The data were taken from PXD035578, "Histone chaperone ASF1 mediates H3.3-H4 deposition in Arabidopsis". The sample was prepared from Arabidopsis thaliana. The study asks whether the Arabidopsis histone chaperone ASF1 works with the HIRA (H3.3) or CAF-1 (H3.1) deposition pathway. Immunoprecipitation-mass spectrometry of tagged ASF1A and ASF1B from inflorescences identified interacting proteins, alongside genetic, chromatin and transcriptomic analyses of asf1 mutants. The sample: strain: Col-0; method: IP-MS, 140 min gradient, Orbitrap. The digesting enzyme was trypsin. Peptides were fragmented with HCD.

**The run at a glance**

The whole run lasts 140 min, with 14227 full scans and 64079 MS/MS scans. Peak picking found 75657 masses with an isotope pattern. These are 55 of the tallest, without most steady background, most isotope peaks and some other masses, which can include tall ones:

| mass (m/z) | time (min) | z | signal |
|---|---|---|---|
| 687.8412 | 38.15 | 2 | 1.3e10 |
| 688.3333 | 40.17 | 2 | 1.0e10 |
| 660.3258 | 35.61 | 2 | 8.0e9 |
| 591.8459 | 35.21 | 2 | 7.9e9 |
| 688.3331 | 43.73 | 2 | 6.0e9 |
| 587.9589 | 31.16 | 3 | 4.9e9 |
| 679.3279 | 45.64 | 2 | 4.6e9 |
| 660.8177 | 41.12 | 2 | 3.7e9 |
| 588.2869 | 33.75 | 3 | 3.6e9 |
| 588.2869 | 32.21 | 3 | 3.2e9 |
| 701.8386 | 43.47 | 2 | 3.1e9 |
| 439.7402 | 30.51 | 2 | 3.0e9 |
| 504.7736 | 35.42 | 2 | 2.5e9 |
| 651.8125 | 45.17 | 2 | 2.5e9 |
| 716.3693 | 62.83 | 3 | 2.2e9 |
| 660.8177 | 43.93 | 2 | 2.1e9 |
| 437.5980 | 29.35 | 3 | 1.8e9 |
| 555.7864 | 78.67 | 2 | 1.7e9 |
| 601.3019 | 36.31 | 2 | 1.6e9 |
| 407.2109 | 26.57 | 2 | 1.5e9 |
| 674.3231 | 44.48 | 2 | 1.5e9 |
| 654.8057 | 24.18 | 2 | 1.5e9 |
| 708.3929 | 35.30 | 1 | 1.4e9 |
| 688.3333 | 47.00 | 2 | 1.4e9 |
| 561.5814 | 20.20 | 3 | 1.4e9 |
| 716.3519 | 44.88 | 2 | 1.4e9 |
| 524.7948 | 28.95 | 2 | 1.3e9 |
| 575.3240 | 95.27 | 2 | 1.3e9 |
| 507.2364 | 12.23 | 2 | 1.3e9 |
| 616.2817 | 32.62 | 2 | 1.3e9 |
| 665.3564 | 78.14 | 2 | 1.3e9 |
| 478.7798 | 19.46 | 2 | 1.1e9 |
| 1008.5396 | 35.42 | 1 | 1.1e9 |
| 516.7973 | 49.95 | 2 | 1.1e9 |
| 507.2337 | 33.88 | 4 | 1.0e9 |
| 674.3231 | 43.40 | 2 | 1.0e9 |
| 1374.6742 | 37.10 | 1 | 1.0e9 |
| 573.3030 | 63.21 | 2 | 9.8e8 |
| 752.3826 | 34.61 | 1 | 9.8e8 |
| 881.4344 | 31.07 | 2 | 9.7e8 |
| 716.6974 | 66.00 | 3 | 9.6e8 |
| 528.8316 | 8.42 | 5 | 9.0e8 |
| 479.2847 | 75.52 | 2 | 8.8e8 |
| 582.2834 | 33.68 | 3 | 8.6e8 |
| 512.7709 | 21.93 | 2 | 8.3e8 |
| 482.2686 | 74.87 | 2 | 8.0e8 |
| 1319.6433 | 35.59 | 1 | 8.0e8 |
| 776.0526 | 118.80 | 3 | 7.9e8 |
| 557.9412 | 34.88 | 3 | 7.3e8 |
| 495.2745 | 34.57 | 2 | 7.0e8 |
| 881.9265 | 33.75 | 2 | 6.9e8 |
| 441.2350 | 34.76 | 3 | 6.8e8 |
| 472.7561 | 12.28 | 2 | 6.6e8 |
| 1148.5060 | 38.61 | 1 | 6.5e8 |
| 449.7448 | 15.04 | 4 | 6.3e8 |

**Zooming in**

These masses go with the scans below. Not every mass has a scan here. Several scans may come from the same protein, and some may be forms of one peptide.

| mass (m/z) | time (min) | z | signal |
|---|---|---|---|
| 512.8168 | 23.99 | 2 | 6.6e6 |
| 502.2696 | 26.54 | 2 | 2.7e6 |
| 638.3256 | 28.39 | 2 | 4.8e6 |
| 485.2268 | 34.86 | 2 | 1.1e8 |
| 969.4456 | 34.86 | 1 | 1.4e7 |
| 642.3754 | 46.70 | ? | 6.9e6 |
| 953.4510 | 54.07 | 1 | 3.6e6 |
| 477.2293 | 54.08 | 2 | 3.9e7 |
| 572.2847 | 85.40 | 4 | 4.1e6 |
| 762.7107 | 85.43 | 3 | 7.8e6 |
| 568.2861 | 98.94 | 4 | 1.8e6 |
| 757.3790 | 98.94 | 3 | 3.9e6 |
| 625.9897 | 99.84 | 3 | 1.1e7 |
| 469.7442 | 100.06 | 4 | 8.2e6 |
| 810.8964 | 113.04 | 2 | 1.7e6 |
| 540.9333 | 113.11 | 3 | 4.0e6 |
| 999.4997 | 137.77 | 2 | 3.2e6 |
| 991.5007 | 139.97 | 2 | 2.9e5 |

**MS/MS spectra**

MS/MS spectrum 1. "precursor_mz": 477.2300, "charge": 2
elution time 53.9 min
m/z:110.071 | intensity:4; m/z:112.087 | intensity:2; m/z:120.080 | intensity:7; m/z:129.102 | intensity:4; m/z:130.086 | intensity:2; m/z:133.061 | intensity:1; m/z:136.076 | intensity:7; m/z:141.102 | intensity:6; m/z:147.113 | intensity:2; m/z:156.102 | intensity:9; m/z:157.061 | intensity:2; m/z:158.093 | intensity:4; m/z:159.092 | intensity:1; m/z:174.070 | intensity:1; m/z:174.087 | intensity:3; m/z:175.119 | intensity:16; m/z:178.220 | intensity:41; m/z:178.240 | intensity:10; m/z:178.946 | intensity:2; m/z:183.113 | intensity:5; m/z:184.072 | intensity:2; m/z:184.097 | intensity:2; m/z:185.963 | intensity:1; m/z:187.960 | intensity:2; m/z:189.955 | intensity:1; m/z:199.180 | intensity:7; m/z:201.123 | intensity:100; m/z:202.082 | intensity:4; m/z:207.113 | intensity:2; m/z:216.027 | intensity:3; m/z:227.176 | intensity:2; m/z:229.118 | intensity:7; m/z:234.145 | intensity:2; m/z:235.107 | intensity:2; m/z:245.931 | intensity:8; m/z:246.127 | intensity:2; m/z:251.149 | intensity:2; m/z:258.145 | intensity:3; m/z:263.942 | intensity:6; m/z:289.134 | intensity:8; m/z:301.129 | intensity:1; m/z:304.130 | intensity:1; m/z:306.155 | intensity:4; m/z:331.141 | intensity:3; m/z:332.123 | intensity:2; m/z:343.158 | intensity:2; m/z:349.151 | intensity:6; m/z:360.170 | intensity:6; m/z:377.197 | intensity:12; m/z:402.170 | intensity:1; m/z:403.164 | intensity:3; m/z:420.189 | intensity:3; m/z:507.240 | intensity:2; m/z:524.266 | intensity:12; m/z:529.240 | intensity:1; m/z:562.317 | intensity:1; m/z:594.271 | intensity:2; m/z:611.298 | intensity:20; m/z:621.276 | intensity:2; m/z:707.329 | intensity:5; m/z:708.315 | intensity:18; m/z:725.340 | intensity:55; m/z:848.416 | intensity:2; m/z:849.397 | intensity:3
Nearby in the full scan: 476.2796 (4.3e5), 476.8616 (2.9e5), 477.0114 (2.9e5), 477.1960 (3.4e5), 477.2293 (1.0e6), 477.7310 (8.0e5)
Best candidate: DINSFAMR
Est. probability: 99%
Protein: Nucleolar protein 56 (At1g56110, A0A178WNA8)
Matched peaks: a2 201.123; y6 725.340; y5 611.298; y6-NH3 708.315; y1 175.119; y4 524.266; y3 377.197; y2-NH3 289.134; b2 229.118; immonium F 120.080; internal-NSF 349.151; y3-NH3 360.170; y6-H2O 707.329; y1-NH3 158.093; internal-NS 202.082; internal-NSFA 420.189; internal-NSF-H2O 331.141; internal-NS-CO 174.087; y4-NH3 507.240; y5-NH3 594.271; internal-SF 235.107; internal-SF-CO 207.113; b3 343.158; internal-NS-H2O 184.072; immonium R-NH3 112.087

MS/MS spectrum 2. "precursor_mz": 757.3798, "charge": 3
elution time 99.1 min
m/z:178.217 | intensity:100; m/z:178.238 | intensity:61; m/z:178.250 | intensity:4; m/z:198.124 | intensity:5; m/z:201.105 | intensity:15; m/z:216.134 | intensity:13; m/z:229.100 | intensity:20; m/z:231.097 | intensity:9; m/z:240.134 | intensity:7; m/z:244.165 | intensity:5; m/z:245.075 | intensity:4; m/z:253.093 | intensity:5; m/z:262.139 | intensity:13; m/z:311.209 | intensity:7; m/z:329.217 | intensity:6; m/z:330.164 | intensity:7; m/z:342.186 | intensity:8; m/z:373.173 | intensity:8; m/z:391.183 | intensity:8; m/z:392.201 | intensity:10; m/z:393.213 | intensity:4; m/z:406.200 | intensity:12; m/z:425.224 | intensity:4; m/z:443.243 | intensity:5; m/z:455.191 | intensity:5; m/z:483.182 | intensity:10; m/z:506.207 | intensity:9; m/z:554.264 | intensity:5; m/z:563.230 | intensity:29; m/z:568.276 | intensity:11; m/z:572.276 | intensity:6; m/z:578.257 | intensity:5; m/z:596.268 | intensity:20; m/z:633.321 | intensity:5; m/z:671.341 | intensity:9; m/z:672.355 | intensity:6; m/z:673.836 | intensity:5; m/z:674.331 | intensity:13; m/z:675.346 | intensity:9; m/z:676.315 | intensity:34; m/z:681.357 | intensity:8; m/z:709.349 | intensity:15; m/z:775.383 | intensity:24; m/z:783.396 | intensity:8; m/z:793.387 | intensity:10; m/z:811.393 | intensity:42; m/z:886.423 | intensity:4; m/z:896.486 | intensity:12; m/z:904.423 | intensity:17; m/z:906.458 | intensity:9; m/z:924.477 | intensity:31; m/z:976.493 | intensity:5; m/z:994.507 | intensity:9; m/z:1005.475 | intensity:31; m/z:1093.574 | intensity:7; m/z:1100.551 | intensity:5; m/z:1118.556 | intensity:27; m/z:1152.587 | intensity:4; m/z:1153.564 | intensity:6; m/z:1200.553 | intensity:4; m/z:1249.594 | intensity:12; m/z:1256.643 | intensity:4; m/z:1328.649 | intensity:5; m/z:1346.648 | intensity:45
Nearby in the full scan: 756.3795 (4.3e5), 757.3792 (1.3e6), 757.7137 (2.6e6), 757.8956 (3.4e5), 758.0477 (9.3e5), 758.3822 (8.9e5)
Best candidate: SKLTEDHIPMLTEVLGDEDK
Est. probability: 99%
Protein: Nucleolar protein 56 (At1g56110, A0A178WNA8)
Matched peaks: y12 1346.648; b7 811.393; y6 676.315; b8 924.477; y9 1005.475; y5 563.230; y10 1118.556; y7 775.383; internal-PM 229.100; y8 904.423; internal-PM-CO 201.105; y2 262.139; b6 674.331; b2 216.134; a8 896.486; b7++ 406.200; y11 1249.594; b10-NH3++ 568.276; b7-H2O 793.387; internal-TEDH 483.182; internal-PMLTEV 671.341; b8-H2O 906.458; b12-NH3++ 675.346; internal-TE 231.097; y4 506.207; internal-IPM 342.186; a7 783.396; y3-H2O 373.173; y3 391.183; b3-H2O 311.209; internal-TEV 330.164; b3 329.217; internal-PMLTE 572.276; y10-H2O 1100.551; y12-H2O 1328.649; b2-H2O 198.124; y12++ 673.836; internal-DH 253.093; internal-ED 245.075; y8-H2O 886.423

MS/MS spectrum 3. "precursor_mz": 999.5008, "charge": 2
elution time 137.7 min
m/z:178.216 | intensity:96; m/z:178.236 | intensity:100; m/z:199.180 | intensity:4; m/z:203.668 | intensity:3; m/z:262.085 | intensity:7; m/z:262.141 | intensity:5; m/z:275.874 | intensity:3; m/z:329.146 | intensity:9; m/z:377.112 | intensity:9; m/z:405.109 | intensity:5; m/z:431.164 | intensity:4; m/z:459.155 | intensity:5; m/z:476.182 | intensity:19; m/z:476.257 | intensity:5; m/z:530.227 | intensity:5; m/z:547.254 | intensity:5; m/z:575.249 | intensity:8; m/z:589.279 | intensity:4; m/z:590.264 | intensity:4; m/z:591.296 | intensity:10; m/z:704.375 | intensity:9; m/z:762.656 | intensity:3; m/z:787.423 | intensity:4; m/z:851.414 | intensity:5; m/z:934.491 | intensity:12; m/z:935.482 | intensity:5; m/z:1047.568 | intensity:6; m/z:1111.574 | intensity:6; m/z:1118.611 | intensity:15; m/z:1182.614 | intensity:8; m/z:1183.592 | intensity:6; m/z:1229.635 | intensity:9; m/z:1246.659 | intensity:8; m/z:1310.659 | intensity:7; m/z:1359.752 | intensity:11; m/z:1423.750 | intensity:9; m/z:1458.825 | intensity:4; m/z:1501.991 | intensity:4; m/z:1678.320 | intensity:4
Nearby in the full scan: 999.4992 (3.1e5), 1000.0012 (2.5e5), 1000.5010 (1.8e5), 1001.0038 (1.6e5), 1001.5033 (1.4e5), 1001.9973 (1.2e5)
Best candidate: VDNM(+15.99)VIQAIFM(+15.99)LDTLDK
Est. probability: 99%
Protein: Nucleolar protein 56 (At1g56110, A0A178WNA8)
Matched peaks: b4 476.182; y10-CH4SO 1118.611; y8-CH4SO 934.491; y12-CH4SO 1359.752; y5 591.296; y12 1423.750; internal-DNM(+15.99) 377.112; b3 329.146; y6 704.375; y11-CH4SO 1246.659; y10 1182.614; b5 575.249; y11 1310.659; y9 1111.574; y9-CH4SO 1047.568; b4-NH3 459.155; y7 851.414; a5 547.254; y2 262.141; y13-CH4SO 1458.825; y7-CH4SO 787.423

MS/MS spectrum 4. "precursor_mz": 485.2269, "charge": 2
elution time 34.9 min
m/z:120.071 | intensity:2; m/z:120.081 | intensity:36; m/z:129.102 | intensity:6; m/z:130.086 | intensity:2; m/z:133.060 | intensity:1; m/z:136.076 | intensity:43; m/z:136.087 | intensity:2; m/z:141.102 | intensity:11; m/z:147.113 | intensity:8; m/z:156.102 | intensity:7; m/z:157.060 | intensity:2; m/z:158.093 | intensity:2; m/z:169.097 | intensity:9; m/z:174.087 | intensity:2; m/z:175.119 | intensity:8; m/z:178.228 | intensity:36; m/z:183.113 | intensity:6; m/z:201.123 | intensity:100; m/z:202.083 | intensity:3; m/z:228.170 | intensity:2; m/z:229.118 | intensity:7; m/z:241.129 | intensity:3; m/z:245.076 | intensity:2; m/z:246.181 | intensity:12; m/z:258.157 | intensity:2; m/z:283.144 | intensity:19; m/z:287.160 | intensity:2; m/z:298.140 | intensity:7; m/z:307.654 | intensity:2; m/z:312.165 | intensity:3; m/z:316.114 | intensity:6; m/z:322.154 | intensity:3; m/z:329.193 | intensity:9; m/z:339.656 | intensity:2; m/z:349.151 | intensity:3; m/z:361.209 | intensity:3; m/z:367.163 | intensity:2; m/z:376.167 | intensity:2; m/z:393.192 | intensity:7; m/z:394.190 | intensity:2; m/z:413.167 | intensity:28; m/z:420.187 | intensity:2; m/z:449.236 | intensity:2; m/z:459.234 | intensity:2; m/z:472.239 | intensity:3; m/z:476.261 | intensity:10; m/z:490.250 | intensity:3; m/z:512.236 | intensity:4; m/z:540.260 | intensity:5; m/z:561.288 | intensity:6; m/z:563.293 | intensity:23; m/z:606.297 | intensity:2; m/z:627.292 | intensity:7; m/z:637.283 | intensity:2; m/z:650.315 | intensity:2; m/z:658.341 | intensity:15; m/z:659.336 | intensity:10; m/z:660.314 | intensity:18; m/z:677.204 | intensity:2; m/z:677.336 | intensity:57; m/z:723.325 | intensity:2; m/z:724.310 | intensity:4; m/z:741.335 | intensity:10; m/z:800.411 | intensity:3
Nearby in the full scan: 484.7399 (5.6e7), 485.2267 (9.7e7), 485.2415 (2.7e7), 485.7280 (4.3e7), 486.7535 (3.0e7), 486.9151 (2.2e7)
Relative to scan 1, the neutral mass is about 15.99 Da heavier. Recurring here: scan 1's b2 and y1. Shifted by that mass: scan 1's y3 to 393.192, y4 to 540.260, y5 to 627.292, y6 to 741.335.
Best candidate: DINSFAM(+15.99)R
Est. probability: 99%
Protein: Nucleolar protein 56 (At1g56110, A0A178WNA8)
Matched peaks: a2 201.123; y6-CH4SO 677.336; immonium F 120.081; b4-NH3 413.167; y5-CH4SO 563.293; y6 741.335; y4-CH4SO 476.261; y3-CH4SO 329.193; y1 175.119; y3 393.192; y5 627.292; b2 229.118; y4 540.260; y6-NH3 724.310; internal-NSF 349.151; y2 322.154; y2-CH4SO 258.157; y1-NH3 158.093; internal-NSFA 420.187; y6-H2O 723.325; y3-NH3 376.167
Likely also present: FYPAEDVK (2+), giving y1 147.113; y2 246.181; y3 361.209; y4 490.250; y5 561.288; y6 658.341

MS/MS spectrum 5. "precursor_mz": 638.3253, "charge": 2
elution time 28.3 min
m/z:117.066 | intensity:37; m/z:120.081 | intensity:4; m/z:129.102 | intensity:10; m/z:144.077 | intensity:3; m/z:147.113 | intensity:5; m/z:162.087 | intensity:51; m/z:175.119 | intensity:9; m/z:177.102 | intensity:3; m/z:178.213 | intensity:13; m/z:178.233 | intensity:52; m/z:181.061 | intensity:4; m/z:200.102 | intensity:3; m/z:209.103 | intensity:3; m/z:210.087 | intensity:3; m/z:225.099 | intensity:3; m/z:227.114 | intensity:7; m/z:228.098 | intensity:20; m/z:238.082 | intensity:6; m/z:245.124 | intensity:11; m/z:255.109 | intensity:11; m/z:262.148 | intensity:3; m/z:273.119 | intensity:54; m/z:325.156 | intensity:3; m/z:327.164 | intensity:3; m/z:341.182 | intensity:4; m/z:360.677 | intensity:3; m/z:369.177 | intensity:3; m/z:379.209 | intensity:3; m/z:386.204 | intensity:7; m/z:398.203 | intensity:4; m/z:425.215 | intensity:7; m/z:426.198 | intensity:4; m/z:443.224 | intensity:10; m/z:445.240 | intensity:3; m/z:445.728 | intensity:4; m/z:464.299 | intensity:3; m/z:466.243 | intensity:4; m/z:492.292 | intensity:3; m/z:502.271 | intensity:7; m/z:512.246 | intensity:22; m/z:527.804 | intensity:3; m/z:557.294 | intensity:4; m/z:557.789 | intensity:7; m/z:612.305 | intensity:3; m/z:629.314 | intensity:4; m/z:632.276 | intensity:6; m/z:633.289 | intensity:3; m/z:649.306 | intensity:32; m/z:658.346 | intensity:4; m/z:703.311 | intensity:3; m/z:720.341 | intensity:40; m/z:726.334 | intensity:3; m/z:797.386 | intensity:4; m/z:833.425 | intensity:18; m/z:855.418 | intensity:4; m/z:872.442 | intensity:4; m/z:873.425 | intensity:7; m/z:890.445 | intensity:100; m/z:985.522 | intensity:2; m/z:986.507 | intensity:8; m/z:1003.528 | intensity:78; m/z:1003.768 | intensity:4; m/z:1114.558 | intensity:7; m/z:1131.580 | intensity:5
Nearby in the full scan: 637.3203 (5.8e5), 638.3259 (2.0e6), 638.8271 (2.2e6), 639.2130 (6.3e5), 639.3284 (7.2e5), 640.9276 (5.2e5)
Best candidate: (+57.02)-SQLGLAHSYSR
Est. probability: 75%
Protein: Nucleolar protein 56 (At1g56110, A0A178WNA8), if the peptide is right
Matched peaks: y8 890.445; y9 1003.528; b2 273.119; y6 720.341; a1 117.066; y5 649.306; y4 512.246; y7 833.425; b2-H2O 255.109; a2 245.124; b4 443.224; y1 175.119; y9-NH3 986.507; y8-NH3 873.425; y3 425.215; y10-NH3++ 557.789; y9++ 502.271; b3 386.204; y10-NH3 1114.558; y5-NH3 632.276; y10 1131.580; y8-H2O 872.442; y10-H2O++ 557.294; b4-NH3 426.198; precursor-H2O++ 629.314; y8++ 445.728; b3-NH3 369.177; y2 262.148; internal-AH 209.103; internal-HS 225.099; y6-NH3 703.311; y5++ 325.156; y6++ 360.677; internal-GLAH 379.209; y9-H2O 985.522

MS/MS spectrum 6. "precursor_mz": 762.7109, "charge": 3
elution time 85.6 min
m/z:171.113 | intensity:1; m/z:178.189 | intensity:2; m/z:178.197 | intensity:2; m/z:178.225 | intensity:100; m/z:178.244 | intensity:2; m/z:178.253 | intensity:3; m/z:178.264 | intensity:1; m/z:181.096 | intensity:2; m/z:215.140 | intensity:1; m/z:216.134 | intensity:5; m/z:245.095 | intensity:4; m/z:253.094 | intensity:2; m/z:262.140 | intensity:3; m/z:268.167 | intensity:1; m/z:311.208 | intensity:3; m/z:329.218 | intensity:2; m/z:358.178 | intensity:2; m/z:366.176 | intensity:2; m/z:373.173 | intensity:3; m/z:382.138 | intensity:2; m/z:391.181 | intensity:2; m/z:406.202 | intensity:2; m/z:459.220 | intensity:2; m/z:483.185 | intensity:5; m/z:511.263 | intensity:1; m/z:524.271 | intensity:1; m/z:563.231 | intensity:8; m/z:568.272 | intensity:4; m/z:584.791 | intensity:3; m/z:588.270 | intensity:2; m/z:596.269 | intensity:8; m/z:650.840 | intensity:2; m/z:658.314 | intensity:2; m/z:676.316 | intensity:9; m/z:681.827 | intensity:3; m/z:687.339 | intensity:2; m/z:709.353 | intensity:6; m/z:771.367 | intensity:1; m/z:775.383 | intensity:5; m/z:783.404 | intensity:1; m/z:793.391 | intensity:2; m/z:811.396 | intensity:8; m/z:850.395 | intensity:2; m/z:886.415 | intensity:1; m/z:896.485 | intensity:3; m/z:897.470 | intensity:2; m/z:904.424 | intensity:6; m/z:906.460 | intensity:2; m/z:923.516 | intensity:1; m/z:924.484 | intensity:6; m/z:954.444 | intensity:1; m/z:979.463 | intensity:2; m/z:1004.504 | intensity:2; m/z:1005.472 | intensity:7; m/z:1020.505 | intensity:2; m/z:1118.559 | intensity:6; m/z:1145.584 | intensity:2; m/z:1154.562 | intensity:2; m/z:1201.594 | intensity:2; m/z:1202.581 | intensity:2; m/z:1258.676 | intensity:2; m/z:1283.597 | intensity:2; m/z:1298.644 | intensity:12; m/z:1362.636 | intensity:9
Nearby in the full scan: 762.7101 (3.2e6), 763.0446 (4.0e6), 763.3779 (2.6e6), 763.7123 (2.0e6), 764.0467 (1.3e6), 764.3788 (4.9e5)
Relative to scan 2, the neutral mass is about 15.99 Da heavier. Recurring here: scan 2's y2, y3, y5, y6, y7, y8, y9 and y10. Shifted by that mass, divided by the ion's charge: scan 2's y12 to 1362.636, y12++ to 681.827.
Best candidate: SKLTEDHIPM(+15.99)LTEVLGDEDK
Est. probability: 99%
Protein: Nucleolar protein 56 (At1g56110, A0A178WNA8)
Matched peaks: y12-CH4SO 1298.644; y6 676.316; y12 1362.636; y5 563.231; b7 811.396; y9 1005.472; b8 924.484; y8 904.424; y10 1118.559; b2 216.134; y7 775.383; internal-TEDH 483.185; y4-NH3++ 245.095; y12++ 681.827; y3-H2O 373.173; y2 262.140; a8 896.485; b10++ 584.791; b3-H2O 311.208; internal-PM(+15.99)LTEV 687.339; b8-H2O 906.460; b7++ 406.202; b3 329.218; internal-PM(+15.99)LTE 588.270; b7-H2O 793.391; y3 391.181; internal-EDH 382.138; internal-IPM(+15.99) 358.178; y17++ 979.463; y11-CH4SO 1201.594; b9-NH3 1004.504; internal-DHI 366.176; a7 783.404; y8-H2O 886.415

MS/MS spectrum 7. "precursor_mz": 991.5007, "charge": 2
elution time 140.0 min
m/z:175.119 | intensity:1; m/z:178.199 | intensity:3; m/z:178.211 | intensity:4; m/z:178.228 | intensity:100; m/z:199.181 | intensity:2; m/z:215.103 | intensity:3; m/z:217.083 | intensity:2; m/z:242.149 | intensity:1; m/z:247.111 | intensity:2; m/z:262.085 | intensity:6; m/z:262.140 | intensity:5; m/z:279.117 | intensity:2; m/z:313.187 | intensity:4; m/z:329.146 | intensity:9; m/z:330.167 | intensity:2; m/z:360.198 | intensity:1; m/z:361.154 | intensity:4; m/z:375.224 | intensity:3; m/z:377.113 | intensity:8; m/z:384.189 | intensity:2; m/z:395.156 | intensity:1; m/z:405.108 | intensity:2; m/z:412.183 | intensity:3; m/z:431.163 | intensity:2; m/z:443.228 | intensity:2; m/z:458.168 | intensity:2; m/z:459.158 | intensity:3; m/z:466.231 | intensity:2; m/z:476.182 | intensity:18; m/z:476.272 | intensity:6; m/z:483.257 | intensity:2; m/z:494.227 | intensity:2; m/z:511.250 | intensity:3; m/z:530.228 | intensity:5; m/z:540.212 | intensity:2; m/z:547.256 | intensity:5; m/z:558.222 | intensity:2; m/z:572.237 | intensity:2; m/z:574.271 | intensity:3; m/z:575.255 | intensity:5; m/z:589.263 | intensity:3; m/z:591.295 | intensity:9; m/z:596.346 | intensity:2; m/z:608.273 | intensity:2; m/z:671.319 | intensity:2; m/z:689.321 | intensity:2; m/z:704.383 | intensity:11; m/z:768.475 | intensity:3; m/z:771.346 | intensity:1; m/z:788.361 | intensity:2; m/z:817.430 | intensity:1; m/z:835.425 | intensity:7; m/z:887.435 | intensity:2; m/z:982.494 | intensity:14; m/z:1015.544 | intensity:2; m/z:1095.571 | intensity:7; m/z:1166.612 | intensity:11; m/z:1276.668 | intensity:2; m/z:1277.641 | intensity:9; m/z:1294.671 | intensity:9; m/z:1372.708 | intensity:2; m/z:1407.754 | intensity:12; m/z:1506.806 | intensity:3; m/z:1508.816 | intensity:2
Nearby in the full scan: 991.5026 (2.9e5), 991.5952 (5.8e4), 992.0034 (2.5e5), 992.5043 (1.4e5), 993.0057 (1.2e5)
Relative to scan 3, this peptide measures about 16.00 Da lighter. Shared peaks include scan 3's b3, b4, b5, y2, y5 and y6. Moved by the same mass: that scan's y7 to 835.425, y9 to 1095.571, y10 to 1166.612, y11 to 1294.671, y12 to 1407.754.
Best candidate: VDNM(+15.99)VIQAIFMLDTLDK
Est. probability: 99%
Protein: Nucleolar protein 56 (At1g56110, A0A178WNA8)
Matched peaks: b4 476.182; y8 982.494; y12 1407.754; y10 1166.612; y6 704.383; y11-NH3 1277.641; y11 1294.671; b3 329.146; y5 591.295; internal-DNM(+15.99) 377.113; y7 835.425; y9 1095.571; internal-NM(+15.99) 262.085; y4 476.272; a5 547.256; y2 262.140; b5 575.255; internal-NM(+15.99)V 361.154; internal-IQA 313.187; b5-CH4SO 511.250; b4-CH4SO 412.183; b4-NH3 459.158; b2 215.103; y3 375.224; y5-NH3 574.271; b5-NH3 558.222; b4-H2O 458.168; b8 887.435; internal-FM 279.117; internal-DT 217.083; y11-H2O 1276.668; internal-LDT 330.167; internal-M(+15.99)V 247.111; internal-IQ 242.149; internal-M(+15.99)VI 360.198

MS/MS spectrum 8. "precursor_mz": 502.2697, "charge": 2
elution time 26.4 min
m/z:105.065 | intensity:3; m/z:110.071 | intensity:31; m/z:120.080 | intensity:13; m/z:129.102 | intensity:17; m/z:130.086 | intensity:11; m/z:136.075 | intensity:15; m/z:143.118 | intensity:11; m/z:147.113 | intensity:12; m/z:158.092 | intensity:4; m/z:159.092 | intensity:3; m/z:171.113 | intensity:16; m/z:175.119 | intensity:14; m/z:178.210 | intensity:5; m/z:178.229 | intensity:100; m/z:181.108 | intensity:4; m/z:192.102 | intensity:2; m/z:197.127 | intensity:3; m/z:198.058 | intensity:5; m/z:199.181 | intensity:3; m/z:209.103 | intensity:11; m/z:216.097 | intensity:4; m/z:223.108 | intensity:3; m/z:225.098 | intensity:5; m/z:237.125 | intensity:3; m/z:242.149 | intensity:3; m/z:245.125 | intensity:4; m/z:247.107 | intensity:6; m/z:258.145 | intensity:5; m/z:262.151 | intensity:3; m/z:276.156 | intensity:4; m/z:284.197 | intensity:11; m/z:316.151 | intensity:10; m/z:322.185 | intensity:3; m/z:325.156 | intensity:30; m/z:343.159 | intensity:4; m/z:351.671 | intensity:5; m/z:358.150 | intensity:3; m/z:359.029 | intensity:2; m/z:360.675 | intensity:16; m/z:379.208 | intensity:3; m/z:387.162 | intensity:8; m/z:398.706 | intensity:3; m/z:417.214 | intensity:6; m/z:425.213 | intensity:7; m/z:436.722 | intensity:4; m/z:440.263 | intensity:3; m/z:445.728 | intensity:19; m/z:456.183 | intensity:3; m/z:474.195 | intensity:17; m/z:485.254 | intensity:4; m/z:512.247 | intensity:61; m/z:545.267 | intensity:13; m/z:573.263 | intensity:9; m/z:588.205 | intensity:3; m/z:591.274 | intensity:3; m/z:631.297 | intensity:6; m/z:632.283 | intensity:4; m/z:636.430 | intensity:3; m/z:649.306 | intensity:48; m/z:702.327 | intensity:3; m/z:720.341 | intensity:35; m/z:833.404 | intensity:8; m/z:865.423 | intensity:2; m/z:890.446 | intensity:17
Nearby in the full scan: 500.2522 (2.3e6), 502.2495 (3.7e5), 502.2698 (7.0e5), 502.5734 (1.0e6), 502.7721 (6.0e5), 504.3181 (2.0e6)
Best candidate: LGLAHSYSR
Est. probability: 99%
Protein: Nucleolar protein 56 (At1g56110, A0A178WNA8)
Matched peaks: y4 512.247; y5 649.306; y6 720.341; immonium H 110.071; y5++ 325.156; y8++ 445.728; y8 890.446; y6++ 360.675; b2 171.113; immonium Y 136.075; y1 175.119; a2 143.118; b3 284.197; internal-AH 209.103; y5-H2O++ 316.151; y3 425.213; y7++ 417.214; y5-H2O 631.297; internal-HS 225.098; y6-H2O++ 351.671; y2-NH3 245.125; y5-NH3 632.283; y1-NH3 158.092; y8-H2O++ 436.722; internal-AH-CO 181.108; internal-GLA 242.149; y6-H2O 702.327; y2 262.151; internal-LAH 322.185; internal-GLAH 379.208

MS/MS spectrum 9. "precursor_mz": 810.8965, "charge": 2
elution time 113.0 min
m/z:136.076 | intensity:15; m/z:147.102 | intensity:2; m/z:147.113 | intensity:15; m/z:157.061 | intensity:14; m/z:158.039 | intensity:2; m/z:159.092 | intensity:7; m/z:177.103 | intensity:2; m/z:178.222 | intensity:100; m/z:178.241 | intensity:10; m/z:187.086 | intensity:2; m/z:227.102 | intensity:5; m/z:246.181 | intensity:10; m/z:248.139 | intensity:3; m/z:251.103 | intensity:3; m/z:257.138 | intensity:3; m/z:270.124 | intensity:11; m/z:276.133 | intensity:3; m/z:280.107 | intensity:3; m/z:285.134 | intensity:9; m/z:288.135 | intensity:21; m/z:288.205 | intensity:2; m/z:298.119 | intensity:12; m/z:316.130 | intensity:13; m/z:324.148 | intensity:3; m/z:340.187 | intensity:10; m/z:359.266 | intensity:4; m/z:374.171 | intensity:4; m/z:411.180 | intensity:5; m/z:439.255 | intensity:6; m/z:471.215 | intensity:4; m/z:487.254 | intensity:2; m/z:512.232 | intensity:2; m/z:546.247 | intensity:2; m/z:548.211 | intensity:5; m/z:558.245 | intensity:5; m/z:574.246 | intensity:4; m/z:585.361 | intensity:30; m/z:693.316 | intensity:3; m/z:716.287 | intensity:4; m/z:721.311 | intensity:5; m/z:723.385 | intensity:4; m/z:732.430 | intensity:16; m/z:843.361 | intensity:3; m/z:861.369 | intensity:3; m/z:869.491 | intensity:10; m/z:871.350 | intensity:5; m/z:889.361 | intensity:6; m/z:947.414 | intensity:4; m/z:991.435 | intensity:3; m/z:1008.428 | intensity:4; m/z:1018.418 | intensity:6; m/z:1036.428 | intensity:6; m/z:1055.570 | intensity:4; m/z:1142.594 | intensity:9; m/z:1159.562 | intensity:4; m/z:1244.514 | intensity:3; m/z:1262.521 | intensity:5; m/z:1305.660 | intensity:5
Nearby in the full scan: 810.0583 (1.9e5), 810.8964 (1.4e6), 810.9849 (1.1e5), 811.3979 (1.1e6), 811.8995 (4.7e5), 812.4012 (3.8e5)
Best candidate: EWYSWHFPELVK
Est. probability: 99%
Protein: Nucleolar protein 56 (At1g56110, A0A178WNA8)
Matched peaks: y5 585.361; a2 288.135; y6 732.430; immonium Y 136.076; y1 147.113; b2 316.130; b2-H2O 298.119; y2 246.181; y7 869.491; internal-PEL 340.187; internal-HF 285.134; y9 1142.594; immonium W 159.092; b7-H2O 1018.418; b7 1036.428; b6 889.361; internal-PELV 439.255; b9 1262.521; b6-H2O 871.350; b4-H2O 548.211; y10 1305.660; internal-PE 227.102; b8-H2O++ 558.245; internal-SWH 411.180; internal-FPE 374.171; internal-WHF 471.215; y3 359.266; y8 1055.570; b9-H2O 1244.514; internal-HF-CO 257.138; a6 861.369; internal-YS 251.103; internal-WH 324.148; internal-FPEL 487.254

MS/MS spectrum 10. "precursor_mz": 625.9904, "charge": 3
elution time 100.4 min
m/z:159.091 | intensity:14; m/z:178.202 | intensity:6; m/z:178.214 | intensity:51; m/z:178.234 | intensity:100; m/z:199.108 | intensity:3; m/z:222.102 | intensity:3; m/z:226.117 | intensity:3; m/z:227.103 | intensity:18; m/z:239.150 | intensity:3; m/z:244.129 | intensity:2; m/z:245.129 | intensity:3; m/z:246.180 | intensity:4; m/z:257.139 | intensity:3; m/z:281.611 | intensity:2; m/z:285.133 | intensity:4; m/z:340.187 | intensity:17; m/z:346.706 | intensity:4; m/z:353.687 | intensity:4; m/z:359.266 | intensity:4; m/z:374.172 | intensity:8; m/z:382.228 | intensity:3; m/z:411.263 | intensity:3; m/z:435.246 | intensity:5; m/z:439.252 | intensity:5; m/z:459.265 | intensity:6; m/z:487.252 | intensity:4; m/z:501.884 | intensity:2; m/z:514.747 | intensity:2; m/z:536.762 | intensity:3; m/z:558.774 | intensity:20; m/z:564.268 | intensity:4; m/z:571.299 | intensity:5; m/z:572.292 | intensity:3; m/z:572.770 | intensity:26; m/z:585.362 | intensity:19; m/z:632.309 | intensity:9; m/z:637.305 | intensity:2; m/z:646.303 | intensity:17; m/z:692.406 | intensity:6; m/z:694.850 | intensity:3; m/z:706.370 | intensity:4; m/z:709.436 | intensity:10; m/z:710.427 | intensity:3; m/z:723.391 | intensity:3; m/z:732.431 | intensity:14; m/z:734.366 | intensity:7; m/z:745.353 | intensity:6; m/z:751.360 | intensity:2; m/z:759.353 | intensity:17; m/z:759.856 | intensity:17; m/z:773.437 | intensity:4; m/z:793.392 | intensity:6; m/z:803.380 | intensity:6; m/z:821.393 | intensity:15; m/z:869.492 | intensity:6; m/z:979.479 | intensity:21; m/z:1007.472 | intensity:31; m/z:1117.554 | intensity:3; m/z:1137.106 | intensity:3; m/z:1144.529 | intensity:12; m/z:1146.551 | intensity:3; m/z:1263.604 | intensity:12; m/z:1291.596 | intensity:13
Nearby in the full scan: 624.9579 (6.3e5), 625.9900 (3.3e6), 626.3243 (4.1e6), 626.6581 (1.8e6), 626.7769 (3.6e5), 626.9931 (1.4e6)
Compared with scan 9, this peptide measures about 255.17 Da heavier. Recurring here: scan 9's y2, y3, y5, y6 and y7. Shifted by that mass: that scan's b2 to 571.299 (b4 here), b6 to 1144.529 (b8 here), b7 to 1291.596 (b9 here).
Best candidate: VREWYSWHFPELVK
Est. probability: 99%
Protein: Nucleolar protein 56 (At1g56110, A0A178WNA8)
Matched peaks: b7 1007.472; b8++ 572.770; a7 979.479; y5 585.362; b11++ M+1 759.856; internal-PEL 340.187; b11++ 759.353; b9++ 646.303; b6 821.393; immonium W 159.091; y6 732.431; b9 1291.596; b8 1144.529; a9 1263.604; internal-FPE 374.172; b5 734.366; b6-H2O 803.380; y7 869.492; internal-PELV 439.252; y7++ 435.246; b4 571.299; a5 706.370; y2 246.180; y3 359.266; internal-FPEL 487.252; b2-NH3 239.150; b9-H2O++ 637.305

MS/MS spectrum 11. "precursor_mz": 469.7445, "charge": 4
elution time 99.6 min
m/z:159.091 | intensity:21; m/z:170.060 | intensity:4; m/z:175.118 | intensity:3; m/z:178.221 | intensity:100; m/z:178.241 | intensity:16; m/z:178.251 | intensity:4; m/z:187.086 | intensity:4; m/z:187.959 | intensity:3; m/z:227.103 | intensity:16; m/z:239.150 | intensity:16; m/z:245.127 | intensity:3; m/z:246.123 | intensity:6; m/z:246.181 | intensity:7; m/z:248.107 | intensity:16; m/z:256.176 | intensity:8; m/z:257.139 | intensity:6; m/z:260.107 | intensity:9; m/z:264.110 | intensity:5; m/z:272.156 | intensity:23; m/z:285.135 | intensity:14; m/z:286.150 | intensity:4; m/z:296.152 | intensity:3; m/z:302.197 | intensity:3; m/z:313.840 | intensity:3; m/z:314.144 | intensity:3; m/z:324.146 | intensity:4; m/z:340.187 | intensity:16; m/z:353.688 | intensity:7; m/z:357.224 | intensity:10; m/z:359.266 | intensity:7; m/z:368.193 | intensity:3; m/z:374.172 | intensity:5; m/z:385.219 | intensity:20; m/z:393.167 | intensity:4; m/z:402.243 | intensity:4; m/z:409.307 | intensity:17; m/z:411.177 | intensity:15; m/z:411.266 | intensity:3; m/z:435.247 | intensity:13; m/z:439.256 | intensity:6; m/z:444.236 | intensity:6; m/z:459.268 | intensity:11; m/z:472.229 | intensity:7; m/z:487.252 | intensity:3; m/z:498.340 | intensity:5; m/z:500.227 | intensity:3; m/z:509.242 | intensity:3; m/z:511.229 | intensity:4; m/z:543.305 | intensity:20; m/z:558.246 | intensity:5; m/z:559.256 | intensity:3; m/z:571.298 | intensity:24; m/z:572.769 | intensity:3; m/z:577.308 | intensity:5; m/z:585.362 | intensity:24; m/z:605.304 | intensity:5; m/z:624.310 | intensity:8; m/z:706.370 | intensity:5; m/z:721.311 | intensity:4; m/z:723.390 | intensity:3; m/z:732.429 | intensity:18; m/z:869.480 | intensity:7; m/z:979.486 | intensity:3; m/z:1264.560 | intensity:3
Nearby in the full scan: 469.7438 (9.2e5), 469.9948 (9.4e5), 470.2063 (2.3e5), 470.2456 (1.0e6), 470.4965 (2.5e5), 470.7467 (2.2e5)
The same neutral mass as scan 10, in a different charge state. The peaks in common include scan 10's b4, b8++, y2, y3, y5, y6, y7 and y7++.
Best candidate: VREWYSWHFPELVK
Est. probability: 99%
Protein: Nucleolar protein 56 (At1g56110, A0A178WNA8)
Matched peaks: b4 571.298; y5 585.362; immonium W 159.091; a4 543.305; b3 385.219; y6 732.429; b2-NH3 239.150; internal-PEL 340.187; internal-SWH 411.177; y7++ 435.247; a3 357.224; b2 256.176; internal-REW 472.229; y2 246.181; y7 869.480; y3 359.266; internal-PELV 439.256; internal-SWHF 558.246; internal-FPE 374.172; internal-HFPE 511.229; internal-SWH-H2O 393.167; b4++ 286.150; b8++ 572.769; internal-FPEL 487.252; b3-NH3 368.193

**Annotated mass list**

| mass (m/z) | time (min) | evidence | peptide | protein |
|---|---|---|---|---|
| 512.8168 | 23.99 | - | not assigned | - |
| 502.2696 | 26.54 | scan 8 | LGLAHSYSR | Nucleolar protein 56 (A0A178WNA8) |
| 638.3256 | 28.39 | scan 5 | (+57.02)-SQLGLAHSYSR (uncertain) | Nucleolar protein 56 (A0A178WNA8), if the peptide is right |
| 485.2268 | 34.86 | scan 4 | DINSFAM(+15.99)R | Nucleolar protein 56 (A0A178WNA8) |
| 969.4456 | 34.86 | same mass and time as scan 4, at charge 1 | DINSFAM(+15.99)R | Nucleolar protein 56 (A0A178WNA8) |
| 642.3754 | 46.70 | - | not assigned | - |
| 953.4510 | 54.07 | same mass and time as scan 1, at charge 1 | DINSFAMR | Nucleolar protein 56 (A0A178WNA8) |
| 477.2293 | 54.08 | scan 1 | DINSFAMR | Nucleolar protein 56 (A0A178WNA8) |
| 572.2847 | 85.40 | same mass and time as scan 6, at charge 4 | SKLTEDHIPM(+15.99)LTEVLGDEDK | Nucleolar protein 56 (A0A178WNA8) |
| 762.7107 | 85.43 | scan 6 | SKLTEDHIPM(+15.99)LTEVLGDEDK | Nucleolar protein 56 (A0A178WNA8) |
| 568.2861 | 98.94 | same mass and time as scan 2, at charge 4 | SKLTEDHIPMLTEVLGDEDK | Nucleolar protein 56 (A0A178WNA8) |
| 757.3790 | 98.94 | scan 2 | SKLTEDHIPMLTEVLGDEDK | Nucleolar protein 56 (A0A178WNA8) |
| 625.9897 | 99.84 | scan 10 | VREWYSWHFPELVK | Nucleolar protein 56 (A0A178WNA8) |
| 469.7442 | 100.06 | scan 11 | VREWYSWHFPELVK | Nucleolar protein 56 (A0A178WNA8) |
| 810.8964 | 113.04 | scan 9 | EWYSWHFPELVK | Nucleolar protein 56 (A0A178WNA8) |
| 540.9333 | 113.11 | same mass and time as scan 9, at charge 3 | EWYSWHFPELVK | Nucleolar protein 56 (A0A178WNA8) |
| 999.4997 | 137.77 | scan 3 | VDNM(+15.99)VIQAIFM(+15.99)LDTLDK | Nucleolar protein 56 (A0A178WNA8) |
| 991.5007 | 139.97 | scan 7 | VDNM(+15.99)VIQAIFMLDTLDK | Nucleolar protein 56 (A0A178WNA8) |

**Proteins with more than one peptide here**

- Scans 1, 2, 3, 4, 6, 7, 8, 9, 10 and 11: 6 peptides of Nucleolar protein 56 (At1g56110, A0A178WNA8). These scans cover residues 149-157, 167-205 and 224-243 of its 522 residues. Scan 5 may belong here too.